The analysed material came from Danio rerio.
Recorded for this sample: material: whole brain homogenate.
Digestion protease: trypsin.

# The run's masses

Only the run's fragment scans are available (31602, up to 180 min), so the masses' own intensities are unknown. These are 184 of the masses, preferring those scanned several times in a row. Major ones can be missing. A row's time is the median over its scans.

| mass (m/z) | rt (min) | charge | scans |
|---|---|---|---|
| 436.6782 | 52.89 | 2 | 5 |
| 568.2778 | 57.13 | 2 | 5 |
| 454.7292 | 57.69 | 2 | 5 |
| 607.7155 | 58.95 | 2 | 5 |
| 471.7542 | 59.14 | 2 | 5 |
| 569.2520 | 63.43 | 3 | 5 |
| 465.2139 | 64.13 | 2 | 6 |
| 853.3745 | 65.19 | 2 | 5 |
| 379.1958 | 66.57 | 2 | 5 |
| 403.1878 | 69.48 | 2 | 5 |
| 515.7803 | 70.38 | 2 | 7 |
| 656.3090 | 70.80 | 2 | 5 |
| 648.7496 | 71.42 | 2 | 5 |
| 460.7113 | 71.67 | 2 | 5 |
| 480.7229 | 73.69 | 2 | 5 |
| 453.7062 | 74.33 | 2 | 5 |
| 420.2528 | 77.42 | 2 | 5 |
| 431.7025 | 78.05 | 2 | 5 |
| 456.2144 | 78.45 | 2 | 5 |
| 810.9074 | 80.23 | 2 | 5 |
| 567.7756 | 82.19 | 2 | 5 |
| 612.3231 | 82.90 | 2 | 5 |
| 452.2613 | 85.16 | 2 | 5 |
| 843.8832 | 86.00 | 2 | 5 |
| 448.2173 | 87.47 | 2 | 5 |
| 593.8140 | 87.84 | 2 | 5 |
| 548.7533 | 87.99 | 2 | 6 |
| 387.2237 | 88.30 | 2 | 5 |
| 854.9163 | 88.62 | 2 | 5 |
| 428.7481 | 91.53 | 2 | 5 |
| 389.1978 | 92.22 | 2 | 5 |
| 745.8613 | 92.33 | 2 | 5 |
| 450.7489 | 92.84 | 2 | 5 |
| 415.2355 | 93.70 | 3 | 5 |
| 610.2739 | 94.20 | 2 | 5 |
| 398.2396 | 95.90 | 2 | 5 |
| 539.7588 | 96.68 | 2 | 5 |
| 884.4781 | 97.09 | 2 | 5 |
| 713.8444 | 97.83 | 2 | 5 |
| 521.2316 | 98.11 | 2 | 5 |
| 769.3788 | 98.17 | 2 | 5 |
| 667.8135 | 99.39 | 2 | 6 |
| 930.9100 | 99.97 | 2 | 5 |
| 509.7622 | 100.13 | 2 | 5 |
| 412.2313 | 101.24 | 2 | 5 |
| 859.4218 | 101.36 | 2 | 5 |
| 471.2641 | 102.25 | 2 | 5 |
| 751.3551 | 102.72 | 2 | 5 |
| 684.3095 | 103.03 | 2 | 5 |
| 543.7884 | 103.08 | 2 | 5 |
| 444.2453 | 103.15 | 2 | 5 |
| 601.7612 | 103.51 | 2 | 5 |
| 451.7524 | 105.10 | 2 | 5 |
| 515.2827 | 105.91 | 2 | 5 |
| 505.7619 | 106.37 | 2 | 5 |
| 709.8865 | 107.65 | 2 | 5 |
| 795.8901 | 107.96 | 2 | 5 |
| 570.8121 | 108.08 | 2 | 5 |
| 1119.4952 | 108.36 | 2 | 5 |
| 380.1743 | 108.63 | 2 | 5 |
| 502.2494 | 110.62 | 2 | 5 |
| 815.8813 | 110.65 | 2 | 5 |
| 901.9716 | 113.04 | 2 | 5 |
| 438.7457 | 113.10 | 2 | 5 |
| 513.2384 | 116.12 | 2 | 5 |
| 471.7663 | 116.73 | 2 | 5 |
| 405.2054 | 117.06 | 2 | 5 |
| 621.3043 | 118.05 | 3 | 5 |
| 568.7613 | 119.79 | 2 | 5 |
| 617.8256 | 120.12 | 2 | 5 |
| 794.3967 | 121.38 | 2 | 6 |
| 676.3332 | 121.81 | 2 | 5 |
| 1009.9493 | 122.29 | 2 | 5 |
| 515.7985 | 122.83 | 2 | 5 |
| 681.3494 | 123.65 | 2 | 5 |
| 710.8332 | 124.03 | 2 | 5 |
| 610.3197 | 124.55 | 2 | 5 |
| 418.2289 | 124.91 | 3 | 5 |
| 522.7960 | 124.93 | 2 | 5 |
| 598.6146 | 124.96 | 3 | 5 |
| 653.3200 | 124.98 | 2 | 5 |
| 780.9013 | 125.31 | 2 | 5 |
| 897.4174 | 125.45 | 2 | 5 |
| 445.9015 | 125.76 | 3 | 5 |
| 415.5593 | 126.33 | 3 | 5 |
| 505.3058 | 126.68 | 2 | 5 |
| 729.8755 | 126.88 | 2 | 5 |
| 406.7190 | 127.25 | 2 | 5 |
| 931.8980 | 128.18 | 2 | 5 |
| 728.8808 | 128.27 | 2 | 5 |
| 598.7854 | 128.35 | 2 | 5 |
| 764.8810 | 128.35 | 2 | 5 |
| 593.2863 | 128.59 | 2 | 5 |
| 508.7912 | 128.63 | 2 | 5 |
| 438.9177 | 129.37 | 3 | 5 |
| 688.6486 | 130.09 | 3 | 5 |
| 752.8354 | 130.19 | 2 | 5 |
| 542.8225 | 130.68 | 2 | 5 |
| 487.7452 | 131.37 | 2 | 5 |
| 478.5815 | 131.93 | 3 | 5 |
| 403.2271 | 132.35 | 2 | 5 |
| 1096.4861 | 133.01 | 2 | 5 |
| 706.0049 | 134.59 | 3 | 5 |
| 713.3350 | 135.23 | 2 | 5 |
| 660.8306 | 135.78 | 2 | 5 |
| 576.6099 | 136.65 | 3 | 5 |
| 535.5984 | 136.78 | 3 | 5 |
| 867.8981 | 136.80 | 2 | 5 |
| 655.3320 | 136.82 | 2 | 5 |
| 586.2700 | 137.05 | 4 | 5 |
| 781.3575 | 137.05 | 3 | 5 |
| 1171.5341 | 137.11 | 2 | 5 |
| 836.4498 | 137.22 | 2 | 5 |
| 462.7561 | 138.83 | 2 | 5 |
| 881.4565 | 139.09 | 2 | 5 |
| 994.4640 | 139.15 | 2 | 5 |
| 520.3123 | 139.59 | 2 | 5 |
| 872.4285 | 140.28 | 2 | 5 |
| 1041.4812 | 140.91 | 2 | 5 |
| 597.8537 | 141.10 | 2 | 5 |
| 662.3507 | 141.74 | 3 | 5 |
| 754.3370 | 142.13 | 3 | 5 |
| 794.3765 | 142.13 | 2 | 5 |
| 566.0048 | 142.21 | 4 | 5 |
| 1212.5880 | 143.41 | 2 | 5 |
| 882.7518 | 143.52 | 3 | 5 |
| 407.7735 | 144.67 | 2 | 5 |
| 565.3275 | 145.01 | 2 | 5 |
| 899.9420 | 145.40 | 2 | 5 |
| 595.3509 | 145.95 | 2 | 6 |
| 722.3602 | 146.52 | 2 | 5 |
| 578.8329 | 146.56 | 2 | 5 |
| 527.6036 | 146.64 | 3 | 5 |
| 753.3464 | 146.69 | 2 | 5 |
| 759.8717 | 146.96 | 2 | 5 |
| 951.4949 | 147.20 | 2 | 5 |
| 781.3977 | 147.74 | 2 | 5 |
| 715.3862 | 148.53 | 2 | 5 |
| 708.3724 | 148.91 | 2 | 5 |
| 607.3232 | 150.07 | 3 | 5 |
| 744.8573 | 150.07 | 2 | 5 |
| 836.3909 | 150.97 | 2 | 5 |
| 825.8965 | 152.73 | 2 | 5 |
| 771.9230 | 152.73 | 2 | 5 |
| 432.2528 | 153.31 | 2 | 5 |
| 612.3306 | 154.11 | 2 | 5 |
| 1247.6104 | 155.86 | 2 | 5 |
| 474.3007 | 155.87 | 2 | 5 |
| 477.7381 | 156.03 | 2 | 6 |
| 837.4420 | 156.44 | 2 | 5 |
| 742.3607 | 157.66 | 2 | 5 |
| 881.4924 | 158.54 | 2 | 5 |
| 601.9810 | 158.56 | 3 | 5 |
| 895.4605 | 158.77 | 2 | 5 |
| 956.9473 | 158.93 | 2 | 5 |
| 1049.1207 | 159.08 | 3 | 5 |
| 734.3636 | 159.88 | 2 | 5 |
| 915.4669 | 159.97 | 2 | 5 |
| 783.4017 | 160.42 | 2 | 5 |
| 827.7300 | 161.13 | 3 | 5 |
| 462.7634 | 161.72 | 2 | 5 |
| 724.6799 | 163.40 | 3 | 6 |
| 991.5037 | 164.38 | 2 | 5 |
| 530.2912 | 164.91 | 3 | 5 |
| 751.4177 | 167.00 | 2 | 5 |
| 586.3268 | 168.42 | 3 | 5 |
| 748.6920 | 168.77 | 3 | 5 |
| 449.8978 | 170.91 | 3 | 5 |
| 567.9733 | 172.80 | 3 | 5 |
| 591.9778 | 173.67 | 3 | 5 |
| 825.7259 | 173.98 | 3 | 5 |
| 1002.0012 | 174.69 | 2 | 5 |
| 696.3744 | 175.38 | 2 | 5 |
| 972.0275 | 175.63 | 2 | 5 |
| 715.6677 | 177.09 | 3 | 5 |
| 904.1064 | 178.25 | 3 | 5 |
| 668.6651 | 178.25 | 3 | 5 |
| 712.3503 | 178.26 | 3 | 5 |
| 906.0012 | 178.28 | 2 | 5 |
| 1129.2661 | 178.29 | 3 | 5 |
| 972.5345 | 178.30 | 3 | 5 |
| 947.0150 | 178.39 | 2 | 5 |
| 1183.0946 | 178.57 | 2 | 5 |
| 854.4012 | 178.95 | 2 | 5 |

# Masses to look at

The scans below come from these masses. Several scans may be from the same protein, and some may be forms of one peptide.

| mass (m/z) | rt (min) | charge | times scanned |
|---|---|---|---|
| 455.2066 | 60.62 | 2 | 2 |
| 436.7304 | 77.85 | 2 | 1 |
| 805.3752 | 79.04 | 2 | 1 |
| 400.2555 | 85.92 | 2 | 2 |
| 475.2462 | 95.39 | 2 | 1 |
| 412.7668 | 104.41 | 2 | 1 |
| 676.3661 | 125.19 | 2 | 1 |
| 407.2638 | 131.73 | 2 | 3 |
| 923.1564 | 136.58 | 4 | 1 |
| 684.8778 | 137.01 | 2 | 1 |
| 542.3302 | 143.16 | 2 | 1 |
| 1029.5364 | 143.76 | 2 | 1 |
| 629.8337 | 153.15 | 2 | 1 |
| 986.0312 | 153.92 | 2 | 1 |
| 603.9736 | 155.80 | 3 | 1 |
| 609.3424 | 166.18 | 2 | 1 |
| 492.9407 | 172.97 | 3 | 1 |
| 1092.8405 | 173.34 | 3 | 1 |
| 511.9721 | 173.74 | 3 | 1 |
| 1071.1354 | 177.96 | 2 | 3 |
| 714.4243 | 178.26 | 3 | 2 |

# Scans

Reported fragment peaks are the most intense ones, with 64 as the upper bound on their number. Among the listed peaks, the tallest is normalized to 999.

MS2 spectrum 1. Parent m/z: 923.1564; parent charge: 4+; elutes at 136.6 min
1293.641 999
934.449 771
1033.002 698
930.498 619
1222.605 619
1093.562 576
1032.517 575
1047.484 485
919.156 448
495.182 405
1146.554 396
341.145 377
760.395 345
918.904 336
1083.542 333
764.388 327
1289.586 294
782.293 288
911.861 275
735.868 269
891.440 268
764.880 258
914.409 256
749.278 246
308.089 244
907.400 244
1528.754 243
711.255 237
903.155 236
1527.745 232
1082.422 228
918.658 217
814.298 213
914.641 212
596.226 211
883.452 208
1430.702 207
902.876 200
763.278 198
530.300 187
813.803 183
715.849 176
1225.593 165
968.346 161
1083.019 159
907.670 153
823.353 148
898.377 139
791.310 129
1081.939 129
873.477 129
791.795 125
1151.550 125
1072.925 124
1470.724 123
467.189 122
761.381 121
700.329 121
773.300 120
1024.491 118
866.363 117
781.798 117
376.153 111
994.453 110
Top candidate: (ac)-ADEHTDAGESM(ox)EGHTPVPENPHAEYGLTENIQR (almost certain)
Source protein: Protein dpy-30 homolog (dpy30, B8JMZ3)
Marked peaks: 341.145: int. PEN; 467.189: a4; 495.182: b4; 530.300: y4; 596.226: b5; 711.255: b6; 715.849: y12^2; 760.395: y6; 763.278: b14^2; 764.388: y13^2; 782.293: b7; 813.803: b15^2; 814.298: b15^2 M+1; 866.363: b24^3; 873.477: y7; 911.861: b17^2; 918.658: p-H2O^4; 918.904: p-NH3^4; 919.156: p-NH3^4 M+1; 930.498: y8; 934.449: y16^2; 968.346: b9; 1032.517: y18^2; 1072.925: b20-H2O^2; 1081.939: b20^2; 1083.019: y19^2; 1093.562: y9; 1151.550: y20^2; 1222.605: y10; 1293.641: y11; 1430.702: y12; 1527.745: y13; 1528.754: y13 M+1

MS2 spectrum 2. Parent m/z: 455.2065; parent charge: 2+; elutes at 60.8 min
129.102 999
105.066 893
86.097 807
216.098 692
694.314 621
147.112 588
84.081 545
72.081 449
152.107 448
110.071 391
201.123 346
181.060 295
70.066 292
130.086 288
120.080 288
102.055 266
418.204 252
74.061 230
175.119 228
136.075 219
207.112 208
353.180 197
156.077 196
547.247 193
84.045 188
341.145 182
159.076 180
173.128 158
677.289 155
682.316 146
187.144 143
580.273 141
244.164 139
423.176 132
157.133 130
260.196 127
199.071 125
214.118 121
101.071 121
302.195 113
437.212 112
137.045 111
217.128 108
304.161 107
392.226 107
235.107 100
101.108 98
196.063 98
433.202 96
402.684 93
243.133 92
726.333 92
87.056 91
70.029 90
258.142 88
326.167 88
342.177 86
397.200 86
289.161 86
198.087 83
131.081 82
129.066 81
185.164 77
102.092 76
Top candidate: SQFEERN (highly likely)
Source protein: Protein dpy-30 homolog (dpy30, B8JMZ3)
Marked peaks: 84.045: imm(E-H2O); 87.056: imm(N); 101.071: imm(Q); 102.055: imm(E); 120.080: imm(F); 198.087: b2-H2O; 199.071: b2-NH3; 216.098: b2; 289.161: y2; 402.684: y6-H2O^2; 418.204: y3; 547.247: y4; 677.289: y5-NH3; 694.314: y5

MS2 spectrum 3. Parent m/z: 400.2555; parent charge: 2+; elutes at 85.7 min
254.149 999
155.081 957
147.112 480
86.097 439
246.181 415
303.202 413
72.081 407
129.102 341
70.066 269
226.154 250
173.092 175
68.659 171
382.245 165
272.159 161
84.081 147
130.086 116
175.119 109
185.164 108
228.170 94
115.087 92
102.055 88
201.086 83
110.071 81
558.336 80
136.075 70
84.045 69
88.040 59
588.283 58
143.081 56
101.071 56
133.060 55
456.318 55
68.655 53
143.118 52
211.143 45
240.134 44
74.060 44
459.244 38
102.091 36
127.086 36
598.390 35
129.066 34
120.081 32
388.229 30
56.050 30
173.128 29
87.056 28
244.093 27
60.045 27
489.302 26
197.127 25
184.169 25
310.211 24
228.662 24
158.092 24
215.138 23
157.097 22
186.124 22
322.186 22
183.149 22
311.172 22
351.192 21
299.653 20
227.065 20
Top candidate: unidentified

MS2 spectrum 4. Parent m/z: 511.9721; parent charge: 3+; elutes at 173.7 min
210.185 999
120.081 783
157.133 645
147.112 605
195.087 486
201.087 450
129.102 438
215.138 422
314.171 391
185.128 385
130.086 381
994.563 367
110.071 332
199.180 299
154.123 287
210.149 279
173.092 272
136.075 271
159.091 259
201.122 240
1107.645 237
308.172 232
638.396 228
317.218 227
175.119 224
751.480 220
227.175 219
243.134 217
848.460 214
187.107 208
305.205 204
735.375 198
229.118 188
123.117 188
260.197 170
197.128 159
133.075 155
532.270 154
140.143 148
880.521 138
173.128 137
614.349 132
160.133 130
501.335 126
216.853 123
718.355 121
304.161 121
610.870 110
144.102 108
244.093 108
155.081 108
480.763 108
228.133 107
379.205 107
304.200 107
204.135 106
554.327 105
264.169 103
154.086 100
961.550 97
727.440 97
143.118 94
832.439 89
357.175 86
Top candidate: IAELLNELHQLIK (almost certain)
Source protein: SAGA-associated factor 29 (sgf29, F1QQW7)
Marked peaks: 110.071: imm(H); 129.102: y1-H2O; 130.086: y1-NH3; 147.112: y1; 157.133: a2; 185.128: b2; 260.197: y2; 314.171: b3; 357.175: int. LNE; 379.205: int. LHQ; 501.335: y4; 554.327: y9^2; 610.870: y10^2; 638.396: y5; 751.480: y6; 880.521: y7; 994.563: y8; 1107.645: y9

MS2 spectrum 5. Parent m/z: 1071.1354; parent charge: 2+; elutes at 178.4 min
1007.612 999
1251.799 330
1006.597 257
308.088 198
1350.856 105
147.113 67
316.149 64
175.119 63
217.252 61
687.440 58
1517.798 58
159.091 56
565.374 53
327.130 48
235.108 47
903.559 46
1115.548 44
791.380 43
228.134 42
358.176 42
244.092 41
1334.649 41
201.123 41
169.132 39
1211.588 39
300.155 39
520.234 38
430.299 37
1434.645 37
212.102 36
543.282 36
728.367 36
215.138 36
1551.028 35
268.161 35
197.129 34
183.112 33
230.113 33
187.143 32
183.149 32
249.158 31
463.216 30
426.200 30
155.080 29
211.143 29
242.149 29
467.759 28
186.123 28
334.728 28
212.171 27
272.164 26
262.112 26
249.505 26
Top candidate: AYLDQTVVPILLQGLSVLAK (highly likely)
Source protein: Protein dpy-30 homolog (dpy30, B8JMZ3)
Marked peaks: 147.113: y1; 201.123: y2-NH3; 235.108: b2; 430.299: y4; 463.216: b4; 520.234: int. YLDQ; 687.440: y7; 791.380: b7; 1251.799: y12; 1350.856: y13

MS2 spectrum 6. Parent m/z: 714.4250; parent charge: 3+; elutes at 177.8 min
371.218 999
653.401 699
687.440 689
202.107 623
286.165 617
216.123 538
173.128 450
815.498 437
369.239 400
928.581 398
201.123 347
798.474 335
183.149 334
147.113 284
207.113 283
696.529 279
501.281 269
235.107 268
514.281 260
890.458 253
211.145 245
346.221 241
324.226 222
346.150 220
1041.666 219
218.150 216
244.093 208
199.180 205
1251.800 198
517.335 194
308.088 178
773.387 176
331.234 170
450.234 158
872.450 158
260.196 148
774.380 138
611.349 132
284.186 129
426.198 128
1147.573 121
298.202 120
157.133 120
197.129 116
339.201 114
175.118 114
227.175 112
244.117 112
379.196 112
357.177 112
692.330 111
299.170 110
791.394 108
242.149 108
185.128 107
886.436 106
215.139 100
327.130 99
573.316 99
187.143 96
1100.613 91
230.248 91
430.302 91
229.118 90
Same neutral mass as scan 5, in a different charge state. The peaks in common include scan 5's b2, b7, y1, y4, y7 and y12.
Top candidate: AYLDQTVVPILLQGLSVLAK (almost certain)
Source protein: Protein dpy-30 homolog (dpy30, B8JMZ3)
Marked peaks: 147.113: y1; 201.123: y2-NH3; 207.113: a2; 218.150: y2; 235.107: b2; 299.170: int. LQG; 324.226: int. PIL; 331.234: y3; 357.177: int. LDQ; 430.302: y4; 517.335: y5; 687.440: y7; 692.330: b6; 773.387: b7-H2O; 791.394: b7; 798.474: y8-NH3; 815.498: y8; 872.450: b8-H2O; 890.458: b8; 928.581: y9; 1041.666: y10; 1100.613: b10; 1251.800: y12

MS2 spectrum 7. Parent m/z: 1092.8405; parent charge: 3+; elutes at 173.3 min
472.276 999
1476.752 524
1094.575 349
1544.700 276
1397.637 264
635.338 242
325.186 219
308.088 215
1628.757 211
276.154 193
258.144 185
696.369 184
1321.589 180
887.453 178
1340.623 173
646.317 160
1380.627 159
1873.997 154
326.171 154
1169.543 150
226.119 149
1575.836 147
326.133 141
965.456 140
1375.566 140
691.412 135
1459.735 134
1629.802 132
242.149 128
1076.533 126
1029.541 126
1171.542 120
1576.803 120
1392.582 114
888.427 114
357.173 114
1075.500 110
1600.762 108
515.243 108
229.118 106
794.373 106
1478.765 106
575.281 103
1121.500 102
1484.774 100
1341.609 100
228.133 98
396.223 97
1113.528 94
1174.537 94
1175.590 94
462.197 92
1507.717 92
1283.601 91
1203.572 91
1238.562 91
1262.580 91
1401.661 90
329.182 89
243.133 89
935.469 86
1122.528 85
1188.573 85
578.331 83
Top candidate: AFAGDIANQC(cam)ASDAVQIFGGNGFNSEYPVEK (highly likely)
Source protein: Medium-chain specific acyl-CoA dehydrogenase, mitochondrial (acadm, A2CG95)
Marked peaks: 228.133: y4-NH3^2; 258.144: y2-H2O; 276.154: y2; 326.171: int. PVE; 462.197: b5; 472.276: y4; 575.281: b6; 635.338: y5; 646.317: b7; 888.427: b9; 965.456: y8; 1169.543: y10; 1283.601: y11; 1340.623: y12; 1375.566: b14-NH3; 1392.582: b14; 1397.637: y13; 1544.700: y14

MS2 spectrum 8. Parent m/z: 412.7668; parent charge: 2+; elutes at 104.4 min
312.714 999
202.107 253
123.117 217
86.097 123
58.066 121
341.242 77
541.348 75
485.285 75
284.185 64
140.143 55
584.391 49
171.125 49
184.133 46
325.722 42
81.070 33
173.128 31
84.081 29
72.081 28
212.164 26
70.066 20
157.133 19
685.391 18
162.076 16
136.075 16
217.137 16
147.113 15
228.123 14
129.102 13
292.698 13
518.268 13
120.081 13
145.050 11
Top candidate: no confident match

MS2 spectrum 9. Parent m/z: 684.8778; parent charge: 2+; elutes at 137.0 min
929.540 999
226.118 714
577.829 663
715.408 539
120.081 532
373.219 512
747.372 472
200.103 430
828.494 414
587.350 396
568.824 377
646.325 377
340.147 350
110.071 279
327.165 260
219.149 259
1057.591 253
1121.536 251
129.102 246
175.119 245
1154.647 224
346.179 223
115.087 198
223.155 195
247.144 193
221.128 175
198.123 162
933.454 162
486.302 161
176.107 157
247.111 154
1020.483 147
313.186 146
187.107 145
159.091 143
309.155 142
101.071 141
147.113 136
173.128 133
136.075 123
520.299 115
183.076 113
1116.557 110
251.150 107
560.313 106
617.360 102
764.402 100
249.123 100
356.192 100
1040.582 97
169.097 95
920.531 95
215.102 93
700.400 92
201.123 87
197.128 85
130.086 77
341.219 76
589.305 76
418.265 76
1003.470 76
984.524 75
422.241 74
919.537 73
Top candidate: VDPQTLQTLPTR (almost certain)
Source protein: Protein dpy-30 homolog (dpy30, B8JMZ3)
Marked peaks: 101.071: imm(Q); 175.119: y1; 187.107: a2; 215.102: b2; 309.155: int. PQT-H2O; 327.165: int. PQT; 356.192: y3-NH3; 373.219: y3; 486.302: y4; 520.299: y9-H2O^2; 568.824: y10-H2O^2; 577.829: y10^2; 587.350: y5; 715.408: y6; 828.494: y7; 929.540: y8; 1057.591: y9; 1154.647: y10

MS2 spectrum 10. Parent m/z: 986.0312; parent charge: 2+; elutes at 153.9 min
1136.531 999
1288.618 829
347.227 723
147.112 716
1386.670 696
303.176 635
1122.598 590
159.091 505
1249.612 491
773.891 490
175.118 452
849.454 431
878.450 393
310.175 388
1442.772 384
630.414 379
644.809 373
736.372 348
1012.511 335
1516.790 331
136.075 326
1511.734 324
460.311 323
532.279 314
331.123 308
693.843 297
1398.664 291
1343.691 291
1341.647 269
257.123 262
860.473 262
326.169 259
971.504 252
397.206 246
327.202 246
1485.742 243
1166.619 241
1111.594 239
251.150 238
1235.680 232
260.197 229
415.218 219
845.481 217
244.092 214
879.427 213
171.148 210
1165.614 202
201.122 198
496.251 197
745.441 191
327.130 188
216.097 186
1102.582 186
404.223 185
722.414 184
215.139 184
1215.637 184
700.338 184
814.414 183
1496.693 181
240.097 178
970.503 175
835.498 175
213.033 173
Top candidate: VVQQGSHIYVDDGLISLK (almost certain)
Source protein: Pyruvate kinase (pkmb, A0A8M2BA79)
Marked peaks: 136.075: imm(Y); 147.112: y1; 171.148: a2; 201.122: int. IS; 251.150: int. HI; 257.123: int. QQ; 260.197: y2; 310.175: b3-NH3; 327.202: b3; 347.227: y3; 460.311: y4; 630.414: y6; 736.372: b7; 745.441: y7; 814.414: y15-NH3^2; 849.454: b8; 860.473: y8; 878.450: y16-NH3^2; 1012.511: b9; 1111.594: b10; 1122.598: y10; 1235.680: y11; 1341.647: b12; 1398.664: b13; 1511.734: b14; 1516.790: y14
Likely interfering peptide: LASTLVHLGEYQAAVDGAR (2+, m/z 986.02): 175.118: y1; 303.176: y3; 722.414: b7; 835.498: b8; 1136.531: y11; 1249.612: y12; 1386.670: y13; 1485.742: y14

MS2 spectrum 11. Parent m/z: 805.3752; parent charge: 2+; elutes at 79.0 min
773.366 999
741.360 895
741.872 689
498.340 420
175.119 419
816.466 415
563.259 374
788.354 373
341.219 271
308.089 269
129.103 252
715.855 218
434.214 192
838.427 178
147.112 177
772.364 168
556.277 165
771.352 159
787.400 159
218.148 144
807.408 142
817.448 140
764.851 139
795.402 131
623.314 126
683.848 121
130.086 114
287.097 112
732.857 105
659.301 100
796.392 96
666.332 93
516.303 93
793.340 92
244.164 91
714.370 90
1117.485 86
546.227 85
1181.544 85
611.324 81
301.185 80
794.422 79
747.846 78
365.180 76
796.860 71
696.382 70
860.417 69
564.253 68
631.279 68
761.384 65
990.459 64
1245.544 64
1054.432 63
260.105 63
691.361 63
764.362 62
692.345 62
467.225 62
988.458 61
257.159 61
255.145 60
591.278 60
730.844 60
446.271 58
Top candidate: DNGIRPSTM(ox)EQM(ox)AK (highly likely)
Source protein: Trifunctional enzyme subunit beta, mitochondrial (hadhb, Q7ZTH6)
Marked peaks: 129.103: y1-H2O; 130.086: y1-NH3; 147.112: y1; 218.148: y2; 287.097: b3; 301.185: y3-CH4SO; 365.180: y3; 556.277: b5; 715.855: y13-CH4SO^2; 747.846: y13^2; 773.366: p-CH4SO^2; 1117.485: b10; 1181.544: b11-CH4SO; 1245.544: b11

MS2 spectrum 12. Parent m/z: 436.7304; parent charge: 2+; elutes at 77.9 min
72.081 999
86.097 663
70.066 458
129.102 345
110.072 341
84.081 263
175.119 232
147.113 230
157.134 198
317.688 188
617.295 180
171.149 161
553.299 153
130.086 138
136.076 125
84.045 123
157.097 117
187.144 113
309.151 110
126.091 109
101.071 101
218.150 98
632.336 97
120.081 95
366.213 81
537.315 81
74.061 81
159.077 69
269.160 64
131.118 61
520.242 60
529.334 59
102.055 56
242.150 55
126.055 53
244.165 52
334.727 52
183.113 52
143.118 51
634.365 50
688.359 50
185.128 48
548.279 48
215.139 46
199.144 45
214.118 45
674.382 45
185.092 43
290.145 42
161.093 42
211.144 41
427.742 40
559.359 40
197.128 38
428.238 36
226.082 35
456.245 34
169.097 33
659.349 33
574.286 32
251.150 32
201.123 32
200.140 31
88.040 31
Top candidate: VGVPPM(ox)EK (highly likely)
Source protein: Trifunctional enzyme subunit beta, mitochondrial (hadhb, Q7ZTH6)
Marked peaks: 70.066: imm(P); 72.081: imm(V); 84.045: imm(E-H2O); 84.081: imm(K-NH3); 102.055: imm(E); 129.102: a2; 130.086: y1-NH3; 147.113: y1; 157.097: b2; 309.151: y5^2; 456.245: y4-CH4SO; 520.242: y4; 553.299: y5-CH4SO; 617.295: y5

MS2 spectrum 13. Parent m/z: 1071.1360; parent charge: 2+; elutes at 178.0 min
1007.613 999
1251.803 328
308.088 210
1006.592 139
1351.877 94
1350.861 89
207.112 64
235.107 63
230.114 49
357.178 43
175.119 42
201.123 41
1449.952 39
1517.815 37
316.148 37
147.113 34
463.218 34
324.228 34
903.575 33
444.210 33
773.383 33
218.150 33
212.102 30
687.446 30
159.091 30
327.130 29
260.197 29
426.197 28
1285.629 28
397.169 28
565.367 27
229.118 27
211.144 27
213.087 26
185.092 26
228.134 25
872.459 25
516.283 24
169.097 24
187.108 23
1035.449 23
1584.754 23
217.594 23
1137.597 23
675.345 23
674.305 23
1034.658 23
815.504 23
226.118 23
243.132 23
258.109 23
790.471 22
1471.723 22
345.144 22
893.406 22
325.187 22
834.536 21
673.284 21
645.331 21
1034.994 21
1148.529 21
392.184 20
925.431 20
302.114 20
Same precursor as scan 5 and at about the same time. Recurring here: that scan's b2, b4, y1, y7, y12 and y13.
Top candidate: AYLDQTVVPILLQGLSVLAK (highly likely)
Source protein: Protein dpy-30 homolog (dpy30, B8JMZ3)
Marked peaks: 147.113: y1; 201.123: y2-NH3; 207.112: a2; 218.150: y2; 235.107: b2; 324.228: int. PIL; 357.178: int. LDQ; 392.184: int. YLD; 444.210: int. DQTV; 463.218: b4; 565.367: int. PILLQ; 687.446: y7; 773.383: b7-H2O; 815.504: y8; 872.459: b8-H2O; 1251.803: y12; 1350.861: y13; 1449.952: y14

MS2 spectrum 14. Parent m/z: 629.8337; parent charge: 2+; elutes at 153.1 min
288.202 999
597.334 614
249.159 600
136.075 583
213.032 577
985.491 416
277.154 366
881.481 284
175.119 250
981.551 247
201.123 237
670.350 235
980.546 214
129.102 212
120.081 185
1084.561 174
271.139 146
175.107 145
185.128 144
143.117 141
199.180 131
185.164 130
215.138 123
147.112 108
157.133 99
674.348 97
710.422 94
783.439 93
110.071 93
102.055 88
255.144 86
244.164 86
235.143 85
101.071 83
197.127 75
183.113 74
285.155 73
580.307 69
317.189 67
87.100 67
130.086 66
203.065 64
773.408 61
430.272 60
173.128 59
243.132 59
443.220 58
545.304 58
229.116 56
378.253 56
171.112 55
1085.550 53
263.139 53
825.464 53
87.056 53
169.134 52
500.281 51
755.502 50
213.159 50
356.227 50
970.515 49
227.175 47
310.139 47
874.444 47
Top candidate: KAQDGGLLSDVVG (more likely than not)
Source protein: Trifunctional enzyme subunit beta, mitochondrial (hadhb, Q7ZTH6), if the peptide is right
Marked peaks: 101.071: imm(Q); 175.107: y2; 183.113: b2-NH3; 443.220: b4; 670.350: b7; 783.439: b8; 985.491: b10; 1084.561: b11

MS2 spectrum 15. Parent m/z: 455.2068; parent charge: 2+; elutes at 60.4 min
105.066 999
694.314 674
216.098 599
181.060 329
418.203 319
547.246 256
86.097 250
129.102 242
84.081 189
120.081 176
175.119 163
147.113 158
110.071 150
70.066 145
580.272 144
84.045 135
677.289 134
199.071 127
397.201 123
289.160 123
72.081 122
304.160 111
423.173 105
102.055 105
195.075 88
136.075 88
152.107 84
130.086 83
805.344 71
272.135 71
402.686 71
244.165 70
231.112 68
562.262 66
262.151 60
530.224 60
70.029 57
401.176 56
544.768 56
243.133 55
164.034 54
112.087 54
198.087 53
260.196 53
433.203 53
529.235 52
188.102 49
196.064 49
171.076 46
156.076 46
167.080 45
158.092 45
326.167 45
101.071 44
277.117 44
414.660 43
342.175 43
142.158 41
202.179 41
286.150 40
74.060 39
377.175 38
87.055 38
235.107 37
The same precursor as scan 2 and at about the same time. Recurring here: that scan's b2, y2, y3, y4 and y5.
Top candidate: SQFEERN (almost certain)
Source protein: Protein dpy-30 homolog (dpy30, B8JMZ3)
Marked peaks: 84.045: imm(E-H2O); 87.055: imm(N); 101.071: imm(Q); 102.055: imm(E); 112.087: imm(R-NH3); 120.081: imm(F); 188.102: a2; 198.087: b2-H2O; 199.071: b2-NH3; 216.098: b2; 272.135: y2-NH3; 289.160: y2; 401.176: y3-NH3; 402.686: y6-H2O^2; 418.203: y3; 529.235: y4-H2O; 530.224: y4-NH3; 547.246: y4; 562.262: int. FEER; 677.289: y5-NH3; 694.314: y5; 805.344: y6-NH3

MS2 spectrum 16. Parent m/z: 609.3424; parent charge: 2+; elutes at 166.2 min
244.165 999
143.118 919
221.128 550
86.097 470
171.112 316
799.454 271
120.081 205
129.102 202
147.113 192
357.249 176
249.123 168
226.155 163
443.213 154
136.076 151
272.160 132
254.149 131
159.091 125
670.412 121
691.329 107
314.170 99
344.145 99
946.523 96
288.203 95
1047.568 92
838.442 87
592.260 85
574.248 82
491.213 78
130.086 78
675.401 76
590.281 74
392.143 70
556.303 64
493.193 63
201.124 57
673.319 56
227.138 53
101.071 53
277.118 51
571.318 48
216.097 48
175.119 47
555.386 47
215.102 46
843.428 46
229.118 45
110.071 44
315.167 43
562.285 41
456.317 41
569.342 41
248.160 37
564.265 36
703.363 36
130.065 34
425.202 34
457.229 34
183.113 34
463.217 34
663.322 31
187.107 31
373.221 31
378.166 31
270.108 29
Top candidate: GITFEDVVIPK (almost certain)
Source protein: Medium-chain specific acyl-CoA dehydrogenase, mitochondrial (acadm, A2CG95)
Marked peaks: 86.097: imm(L/I); 120.081: imm(F); 129.102: y1-H2O; 130.086: y1-NH3; 143.118: a2; 147.113: y1; 171.112: b2; 187.107: int. DV-CO; 215.102: int. DV; 221.128: int. TF-CO; 226.155: y2-H2O; 227.138: y2-NH3; 244.165: y2; 249.123: int. TF; 254.149: b3-H2O; 272.160: b3; 277.118: int. FE; 314.170: int. DVV; 344.145: int. EDV; 357.249: y3; 378.166: int. TFE; 392.143: int. FED; 443.213: int. EDVV; 456.317: y4; 491.213: int. FEDV; 493.193: int. TFED; 555.386: y5; 670.412: y6; 799.454: y7; 843.428: b8-H2O; 946.523: y8; 1047.568: y9

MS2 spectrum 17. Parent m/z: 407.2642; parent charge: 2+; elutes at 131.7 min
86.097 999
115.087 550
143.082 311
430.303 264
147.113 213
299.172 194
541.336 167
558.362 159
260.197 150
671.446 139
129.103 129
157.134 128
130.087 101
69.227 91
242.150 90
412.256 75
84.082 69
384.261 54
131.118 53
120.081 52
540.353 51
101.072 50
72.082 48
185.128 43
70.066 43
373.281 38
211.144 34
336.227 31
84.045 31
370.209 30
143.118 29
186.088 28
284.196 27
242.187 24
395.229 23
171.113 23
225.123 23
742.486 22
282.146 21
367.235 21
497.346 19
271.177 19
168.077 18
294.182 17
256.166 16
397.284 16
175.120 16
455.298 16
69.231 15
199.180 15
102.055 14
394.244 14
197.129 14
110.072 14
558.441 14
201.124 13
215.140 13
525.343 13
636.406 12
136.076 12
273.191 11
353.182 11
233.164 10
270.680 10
Top candidate: AALQGLLK (almost certain)
Source protein: Trifunctional enzyme subunit beta, mitochondrial (hadhb, Q7ZTH6)
Marked peaks: 84.045: imm(Q-NH3); 84.082: imm(K-NH3); 86.097: imm(L/I); 101.072: imm(Q); 115.087: a2; 129.103: y1-H2O; 130.087: y1-NH3; 143.082: b2; 143.118: int. GL-CO; 147.113: y1; 157.134: int. AL-CO; 171.113: int. GL; 185.128: int. AL; 186.088: int. QG; 242.150: int. LQ; 242.187: y2-H2O; 256.166: b3; 260.197: y2; 284.196: int. GLL; 299.172: int. LQG; 336.227: y6^2; 370.209: int. ALQG; 373.281: y3; 412.256: int. LQGL; 430.303: y4; 541.336: y5-NH3; 558.362: y5; 671.446: y6; 742.486: y7

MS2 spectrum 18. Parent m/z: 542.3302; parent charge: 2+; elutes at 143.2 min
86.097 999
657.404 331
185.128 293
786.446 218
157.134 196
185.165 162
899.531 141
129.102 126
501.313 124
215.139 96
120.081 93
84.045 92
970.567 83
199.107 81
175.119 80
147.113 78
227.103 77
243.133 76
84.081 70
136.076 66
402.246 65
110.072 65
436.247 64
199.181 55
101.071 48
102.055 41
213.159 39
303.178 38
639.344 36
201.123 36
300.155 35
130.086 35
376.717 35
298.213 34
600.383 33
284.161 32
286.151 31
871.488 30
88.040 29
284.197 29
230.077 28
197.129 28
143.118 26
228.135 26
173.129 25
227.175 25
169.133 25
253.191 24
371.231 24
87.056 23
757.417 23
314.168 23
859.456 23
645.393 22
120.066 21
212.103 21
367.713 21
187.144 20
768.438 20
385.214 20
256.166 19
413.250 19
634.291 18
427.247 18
Top candidate: IALEGVVVQR (almost certain)
Source protein: General transcription factor IIF subunit 2 (gtf2f2a, B8JHR3)
Marked peaks: 84.045: imm(E-H2O); 86.097: imm(L/I); 101.071: imm(Q); 102.055: imm(E); 157.134: a2; 175.119: y1; 185.128: b2; 215.139: int. LE-CO; 228.135: int. VQ; 243.133: int. LE; 256.166: int. GVV; 286.151: y2-NH3; 298.213: b3; 300.155: int. LEG; 303.178: y2; 402.246: y3; 501.313: y4; 600.383: y5; 657.404: y6; 768.438: y7-H2O; 786.446: y7; 899.531: y8; 970.567: y9

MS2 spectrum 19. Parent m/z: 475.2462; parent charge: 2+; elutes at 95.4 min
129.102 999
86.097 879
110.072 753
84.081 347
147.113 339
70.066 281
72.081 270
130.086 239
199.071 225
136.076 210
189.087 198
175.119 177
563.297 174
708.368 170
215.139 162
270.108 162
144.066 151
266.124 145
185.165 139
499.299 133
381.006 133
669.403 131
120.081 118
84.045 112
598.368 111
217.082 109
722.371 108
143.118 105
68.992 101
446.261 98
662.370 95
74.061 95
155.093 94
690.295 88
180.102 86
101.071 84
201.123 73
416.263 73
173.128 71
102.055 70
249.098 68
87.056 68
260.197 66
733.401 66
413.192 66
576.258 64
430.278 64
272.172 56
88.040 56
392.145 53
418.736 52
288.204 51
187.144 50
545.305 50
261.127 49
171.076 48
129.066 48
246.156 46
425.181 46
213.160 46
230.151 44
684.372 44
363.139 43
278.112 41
Top candidate: HQFYNIK (almost certain)
Source protein: General transcription factor IIF subunit 2 (gtf2f2a, B8JHR3)
Marked peaks: 84.045: imm(Q-NH3); 84.081: imm(K-NH3); 86.097: imm(L/I); 87.056: imm(N); 101.071: imm(Q); 110.072: imm(H); 120.081: imm(F); 129.102: y1-H2O; 130.086: y1-NH3; 136.076: imm(Y); 147.113: y1; 249.098: b2-NH3; 260.197: y2; 266.124: b2; 413.192: b3; 425.181: int. FYN; 576.258: b4; 684.372: y5; 690.295: b5

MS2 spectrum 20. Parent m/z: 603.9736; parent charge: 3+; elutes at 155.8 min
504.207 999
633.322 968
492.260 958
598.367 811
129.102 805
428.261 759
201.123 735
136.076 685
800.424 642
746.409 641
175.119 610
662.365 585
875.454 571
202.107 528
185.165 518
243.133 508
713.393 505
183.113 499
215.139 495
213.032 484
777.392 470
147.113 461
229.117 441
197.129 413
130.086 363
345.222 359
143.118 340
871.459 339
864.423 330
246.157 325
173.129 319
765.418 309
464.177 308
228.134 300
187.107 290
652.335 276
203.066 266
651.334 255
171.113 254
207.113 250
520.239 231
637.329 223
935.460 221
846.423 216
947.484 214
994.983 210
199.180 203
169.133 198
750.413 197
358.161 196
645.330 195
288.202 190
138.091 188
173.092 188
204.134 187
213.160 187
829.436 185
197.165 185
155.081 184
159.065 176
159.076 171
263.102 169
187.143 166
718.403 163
Top candidate: KFDEILEASDGIM(ox)VAR (almost certain)
Source protein: Pyruvate kinase (pkmb, A0A8M2BA79)
Marked peaks: 175.119: y1; 246.157: y2; 345.222: y3; 358.161: int. DEI; 428.261: y4-CH4SO; 492.260: y4; 520.239: b4; 598.367: y6-CH4SO; 633.322: b5; 637.329: y12-NH3^2; 662.365: y6; 713.393: y7-CH4SO; 746.409: b6; 777.392: y7; 800.424: y8-CH4SO; 864.423: y8; 871.459: y9-CH4SO; 875.454: b7; 935.460: y9

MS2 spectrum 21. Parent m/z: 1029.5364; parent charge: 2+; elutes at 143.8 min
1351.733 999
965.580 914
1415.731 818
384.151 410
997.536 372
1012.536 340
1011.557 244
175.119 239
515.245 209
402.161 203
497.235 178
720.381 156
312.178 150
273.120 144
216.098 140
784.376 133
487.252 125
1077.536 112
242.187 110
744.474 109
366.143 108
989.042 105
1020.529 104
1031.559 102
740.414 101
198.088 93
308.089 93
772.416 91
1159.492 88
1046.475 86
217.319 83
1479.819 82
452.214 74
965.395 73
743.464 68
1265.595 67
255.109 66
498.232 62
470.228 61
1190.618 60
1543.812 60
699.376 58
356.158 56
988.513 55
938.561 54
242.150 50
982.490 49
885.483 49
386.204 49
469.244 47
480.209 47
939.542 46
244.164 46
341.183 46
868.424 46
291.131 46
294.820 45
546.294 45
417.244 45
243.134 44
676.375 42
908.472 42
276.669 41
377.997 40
Top candidate: EGSQLKPQIQSVQM(ox)AIER (highly likely)
Source protein: NHP2-like protein 1 (snu13b, Q7ZV23)
Marked peaks: 175.119: y1; 255.109: int. GSQ-H2O; 273.120: int. GSQ; 384.151: b4-H2O; 386.204: int. GSQL; 402.161: b4; 417.244: y3; 487.252: a5; 497.235: b5-H2O; 515.245: b5; 546.294: b10-H2O^2; 699.376: y6-CH4SO; 740.414: y13-CH4SO^2; 772.416: y13^2; 885.483: y8-CH4SO; 997.536: p-CH4SO^2; 1020.529: p-H2O^2; 1077.536: y9; 1190.618: y10; 1351.733: y12-CH4SO; 1415.731: y12; 1479.819: y13-CH4SO; 1543.812: y13

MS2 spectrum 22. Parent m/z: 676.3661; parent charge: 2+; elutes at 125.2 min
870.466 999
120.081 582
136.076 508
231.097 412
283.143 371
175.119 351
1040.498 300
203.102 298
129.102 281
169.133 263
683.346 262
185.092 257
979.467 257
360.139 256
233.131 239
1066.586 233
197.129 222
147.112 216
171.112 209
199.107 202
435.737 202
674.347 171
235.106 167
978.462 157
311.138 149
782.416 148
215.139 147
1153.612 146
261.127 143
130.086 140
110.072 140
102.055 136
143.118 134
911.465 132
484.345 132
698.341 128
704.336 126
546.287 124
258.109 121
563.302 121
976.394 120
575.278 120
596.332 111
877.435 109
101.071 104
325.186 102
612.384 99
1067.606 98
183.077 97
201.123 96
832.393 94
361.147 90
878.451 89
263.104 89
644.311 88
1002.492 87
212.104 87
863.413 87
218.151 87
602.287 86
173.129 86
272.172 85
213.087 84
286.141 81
Top candidate: TPSPVPVVSPSER (almost certain)
Source protein: Capping protein, Arp2/3 and myosin-I linker protein 2 isoform X1 (carmil2, A0AC58HU45)
Marked peaks: 102.055: imm(E); 171.112: a2; 175.119: y1; 199.107: b2; 286.141: b3; 435.737: y8^2; 575.278: y5; 674.347: y6; 870.466: y8; 1066.586: y10; 1153.612: y11

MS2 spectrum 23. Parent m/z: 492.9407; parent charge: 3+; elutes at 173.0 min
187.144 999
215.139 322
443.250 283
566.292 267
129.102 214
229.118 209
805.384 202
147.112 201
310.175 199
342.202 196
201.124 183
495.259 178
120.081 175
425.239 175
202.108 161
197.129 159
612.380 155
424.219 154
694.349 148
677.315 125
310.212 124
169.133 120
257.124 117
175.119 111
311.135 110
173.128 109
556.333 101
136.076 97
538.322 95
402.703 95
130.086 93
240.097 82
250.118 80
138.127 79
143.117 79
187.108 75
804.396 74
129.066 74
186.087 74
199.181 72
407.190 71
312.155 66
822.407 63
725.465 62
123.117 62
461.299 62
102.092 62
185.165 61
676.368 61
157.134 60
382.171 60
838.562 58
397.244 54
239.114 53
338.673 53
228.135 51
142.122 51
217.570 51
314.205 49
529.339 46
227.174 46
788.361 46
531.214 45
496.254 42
Top candidate: TILDLVQQAANYK (almost certain)
Source protein: a variant or close relative of NHP2-like protein 1 (snu13b, Q7ZV23)
Marked peaks: 129.102: y1-H2O; 130.086: y1-NH3; 136.076: imm(Y); 147.112: y1; 186.087: int. AN; 187.144: a2; 197.129: b2-H2O; 199.181: int. IL-CO; 201.124: int. LD-CO; 215.139: b2; 227.174: int. IL; 228.135: int. VQ; 229.118: int. LD; 257.124: int. QQ; 310.175: y2; 310.212: b3-H2O; 342.202: int. ILD; 407.190: y3-NH3; 424.219: y3; 425.239: b4-H2O; 443.250: b4; 495.259: y4; 538.322: b5-H2O; 556.333: b5; 566.292: y5; 694.349: y6; 805.384: y7-NH3; 822.407: y7

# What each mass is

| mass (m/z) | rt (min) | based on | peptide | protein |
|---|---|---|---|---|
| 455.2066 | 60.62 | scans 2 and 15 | SQFEERN | dpy30 |
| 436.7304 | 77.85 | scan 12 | VGVPPM(ox)EK | hadhb |
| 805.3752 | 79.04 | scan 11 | DNGIRPSTM(ox)EQM(ox)AK | hadhb |
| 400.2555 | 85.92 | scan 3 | no label | - |
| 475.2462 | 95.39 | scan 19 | HQFYNIK | gtf2f2a |
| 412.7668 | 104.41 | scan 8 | no label | - |
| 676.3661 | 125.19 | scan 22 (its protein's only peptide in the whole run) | TPSPVPVVSPSER | carmil2 (rests on one peptide) |
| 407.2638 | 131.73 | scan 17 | AALQGLLK | hadhb |
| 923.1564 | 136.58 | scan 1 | (ac)-ADEHTDAGESM(ox)EGHTPVPENPHAEYGLTENIQR | dpy30 |
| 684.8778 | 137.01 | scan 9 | VDPQTLQTLPTR | dpy30 |
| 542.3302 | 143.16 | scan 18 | IALEGVVVQR | gtf2f2a |
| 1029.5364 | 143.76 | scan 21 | EGSQLKPQIQSVQM(ox)AIER | snu13b |
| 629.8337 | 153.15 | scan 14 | KAQDGGLLSDVVG (uncertain) | hadhb, if the peptide is right |
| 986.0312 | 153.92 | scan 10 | VVQQGSHIYVDDGLISLK | pkmb |
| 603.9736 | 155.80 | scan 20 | KFDEILEASDGIM(ox)VAR | pkmb |
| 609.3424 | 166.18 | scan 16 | GITFEDVVIPK | acadm |
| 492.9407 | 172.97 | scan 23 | TILDLVQQAANYK | a variant or close relative of snu13b |
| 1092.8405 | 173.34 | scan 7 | AFAGDIANQC(cam)ASDAVQIFGGNGFNSEYPVEK | acadm |
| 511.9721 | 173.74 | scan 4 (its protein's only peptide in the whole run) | IAELLNELHQLIK | sgf29 (rests on one peptide) |
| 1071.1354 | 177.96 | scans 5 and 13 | AYLDQTVVPILLQGLSVLAK | dpy30 |
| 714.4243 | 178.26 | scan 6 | AYLDQTVVPILLQGLSVLAK | dpy30 |

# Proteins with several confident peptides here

- Scans 1, 2, 5, 6, 9, 13 and 15: 4 peptides of Protein dpy-30 homolog (dpy30, B8JMZ3). These scans cover residues 2-34, 50-81 and 100-106 of its 106 residues.
- Scans 7 and 16: 2 peptides of Medium-chain specific acyl-CoA dehydrogenase, mitochondrial (acadm, A2CG95). These scans cover residues 254-264 and 364-394 of its 426 residues.
- Scans 10 and 20: 2 peptides of Pyruvate kinase (pkmb, A0A8M2BA79). These scans cover residues 222-239 and 334-349 of its 586 residues.
- Scans 11, 12 and 17: 3 peptides of Trifunctional enzyme subunit beta, mitochondrial (hadhb, Q7ZTH6). These scans cover residues 79-86, 275-288 and 406-413 of its 471 residues. Scan 14 may belong here too.
- Scans 18 and 19: 2 peptides of General transcription factor IIF subunit 2 (gtf2f2a, B8JHR3). These scans cover residues 120-129 and 210-216 of its 265 residues.
- Scans 21 and 23: 2 peptides of NHP2-like protein 1 (snu13b, Q7ZV23) or of its close relatives.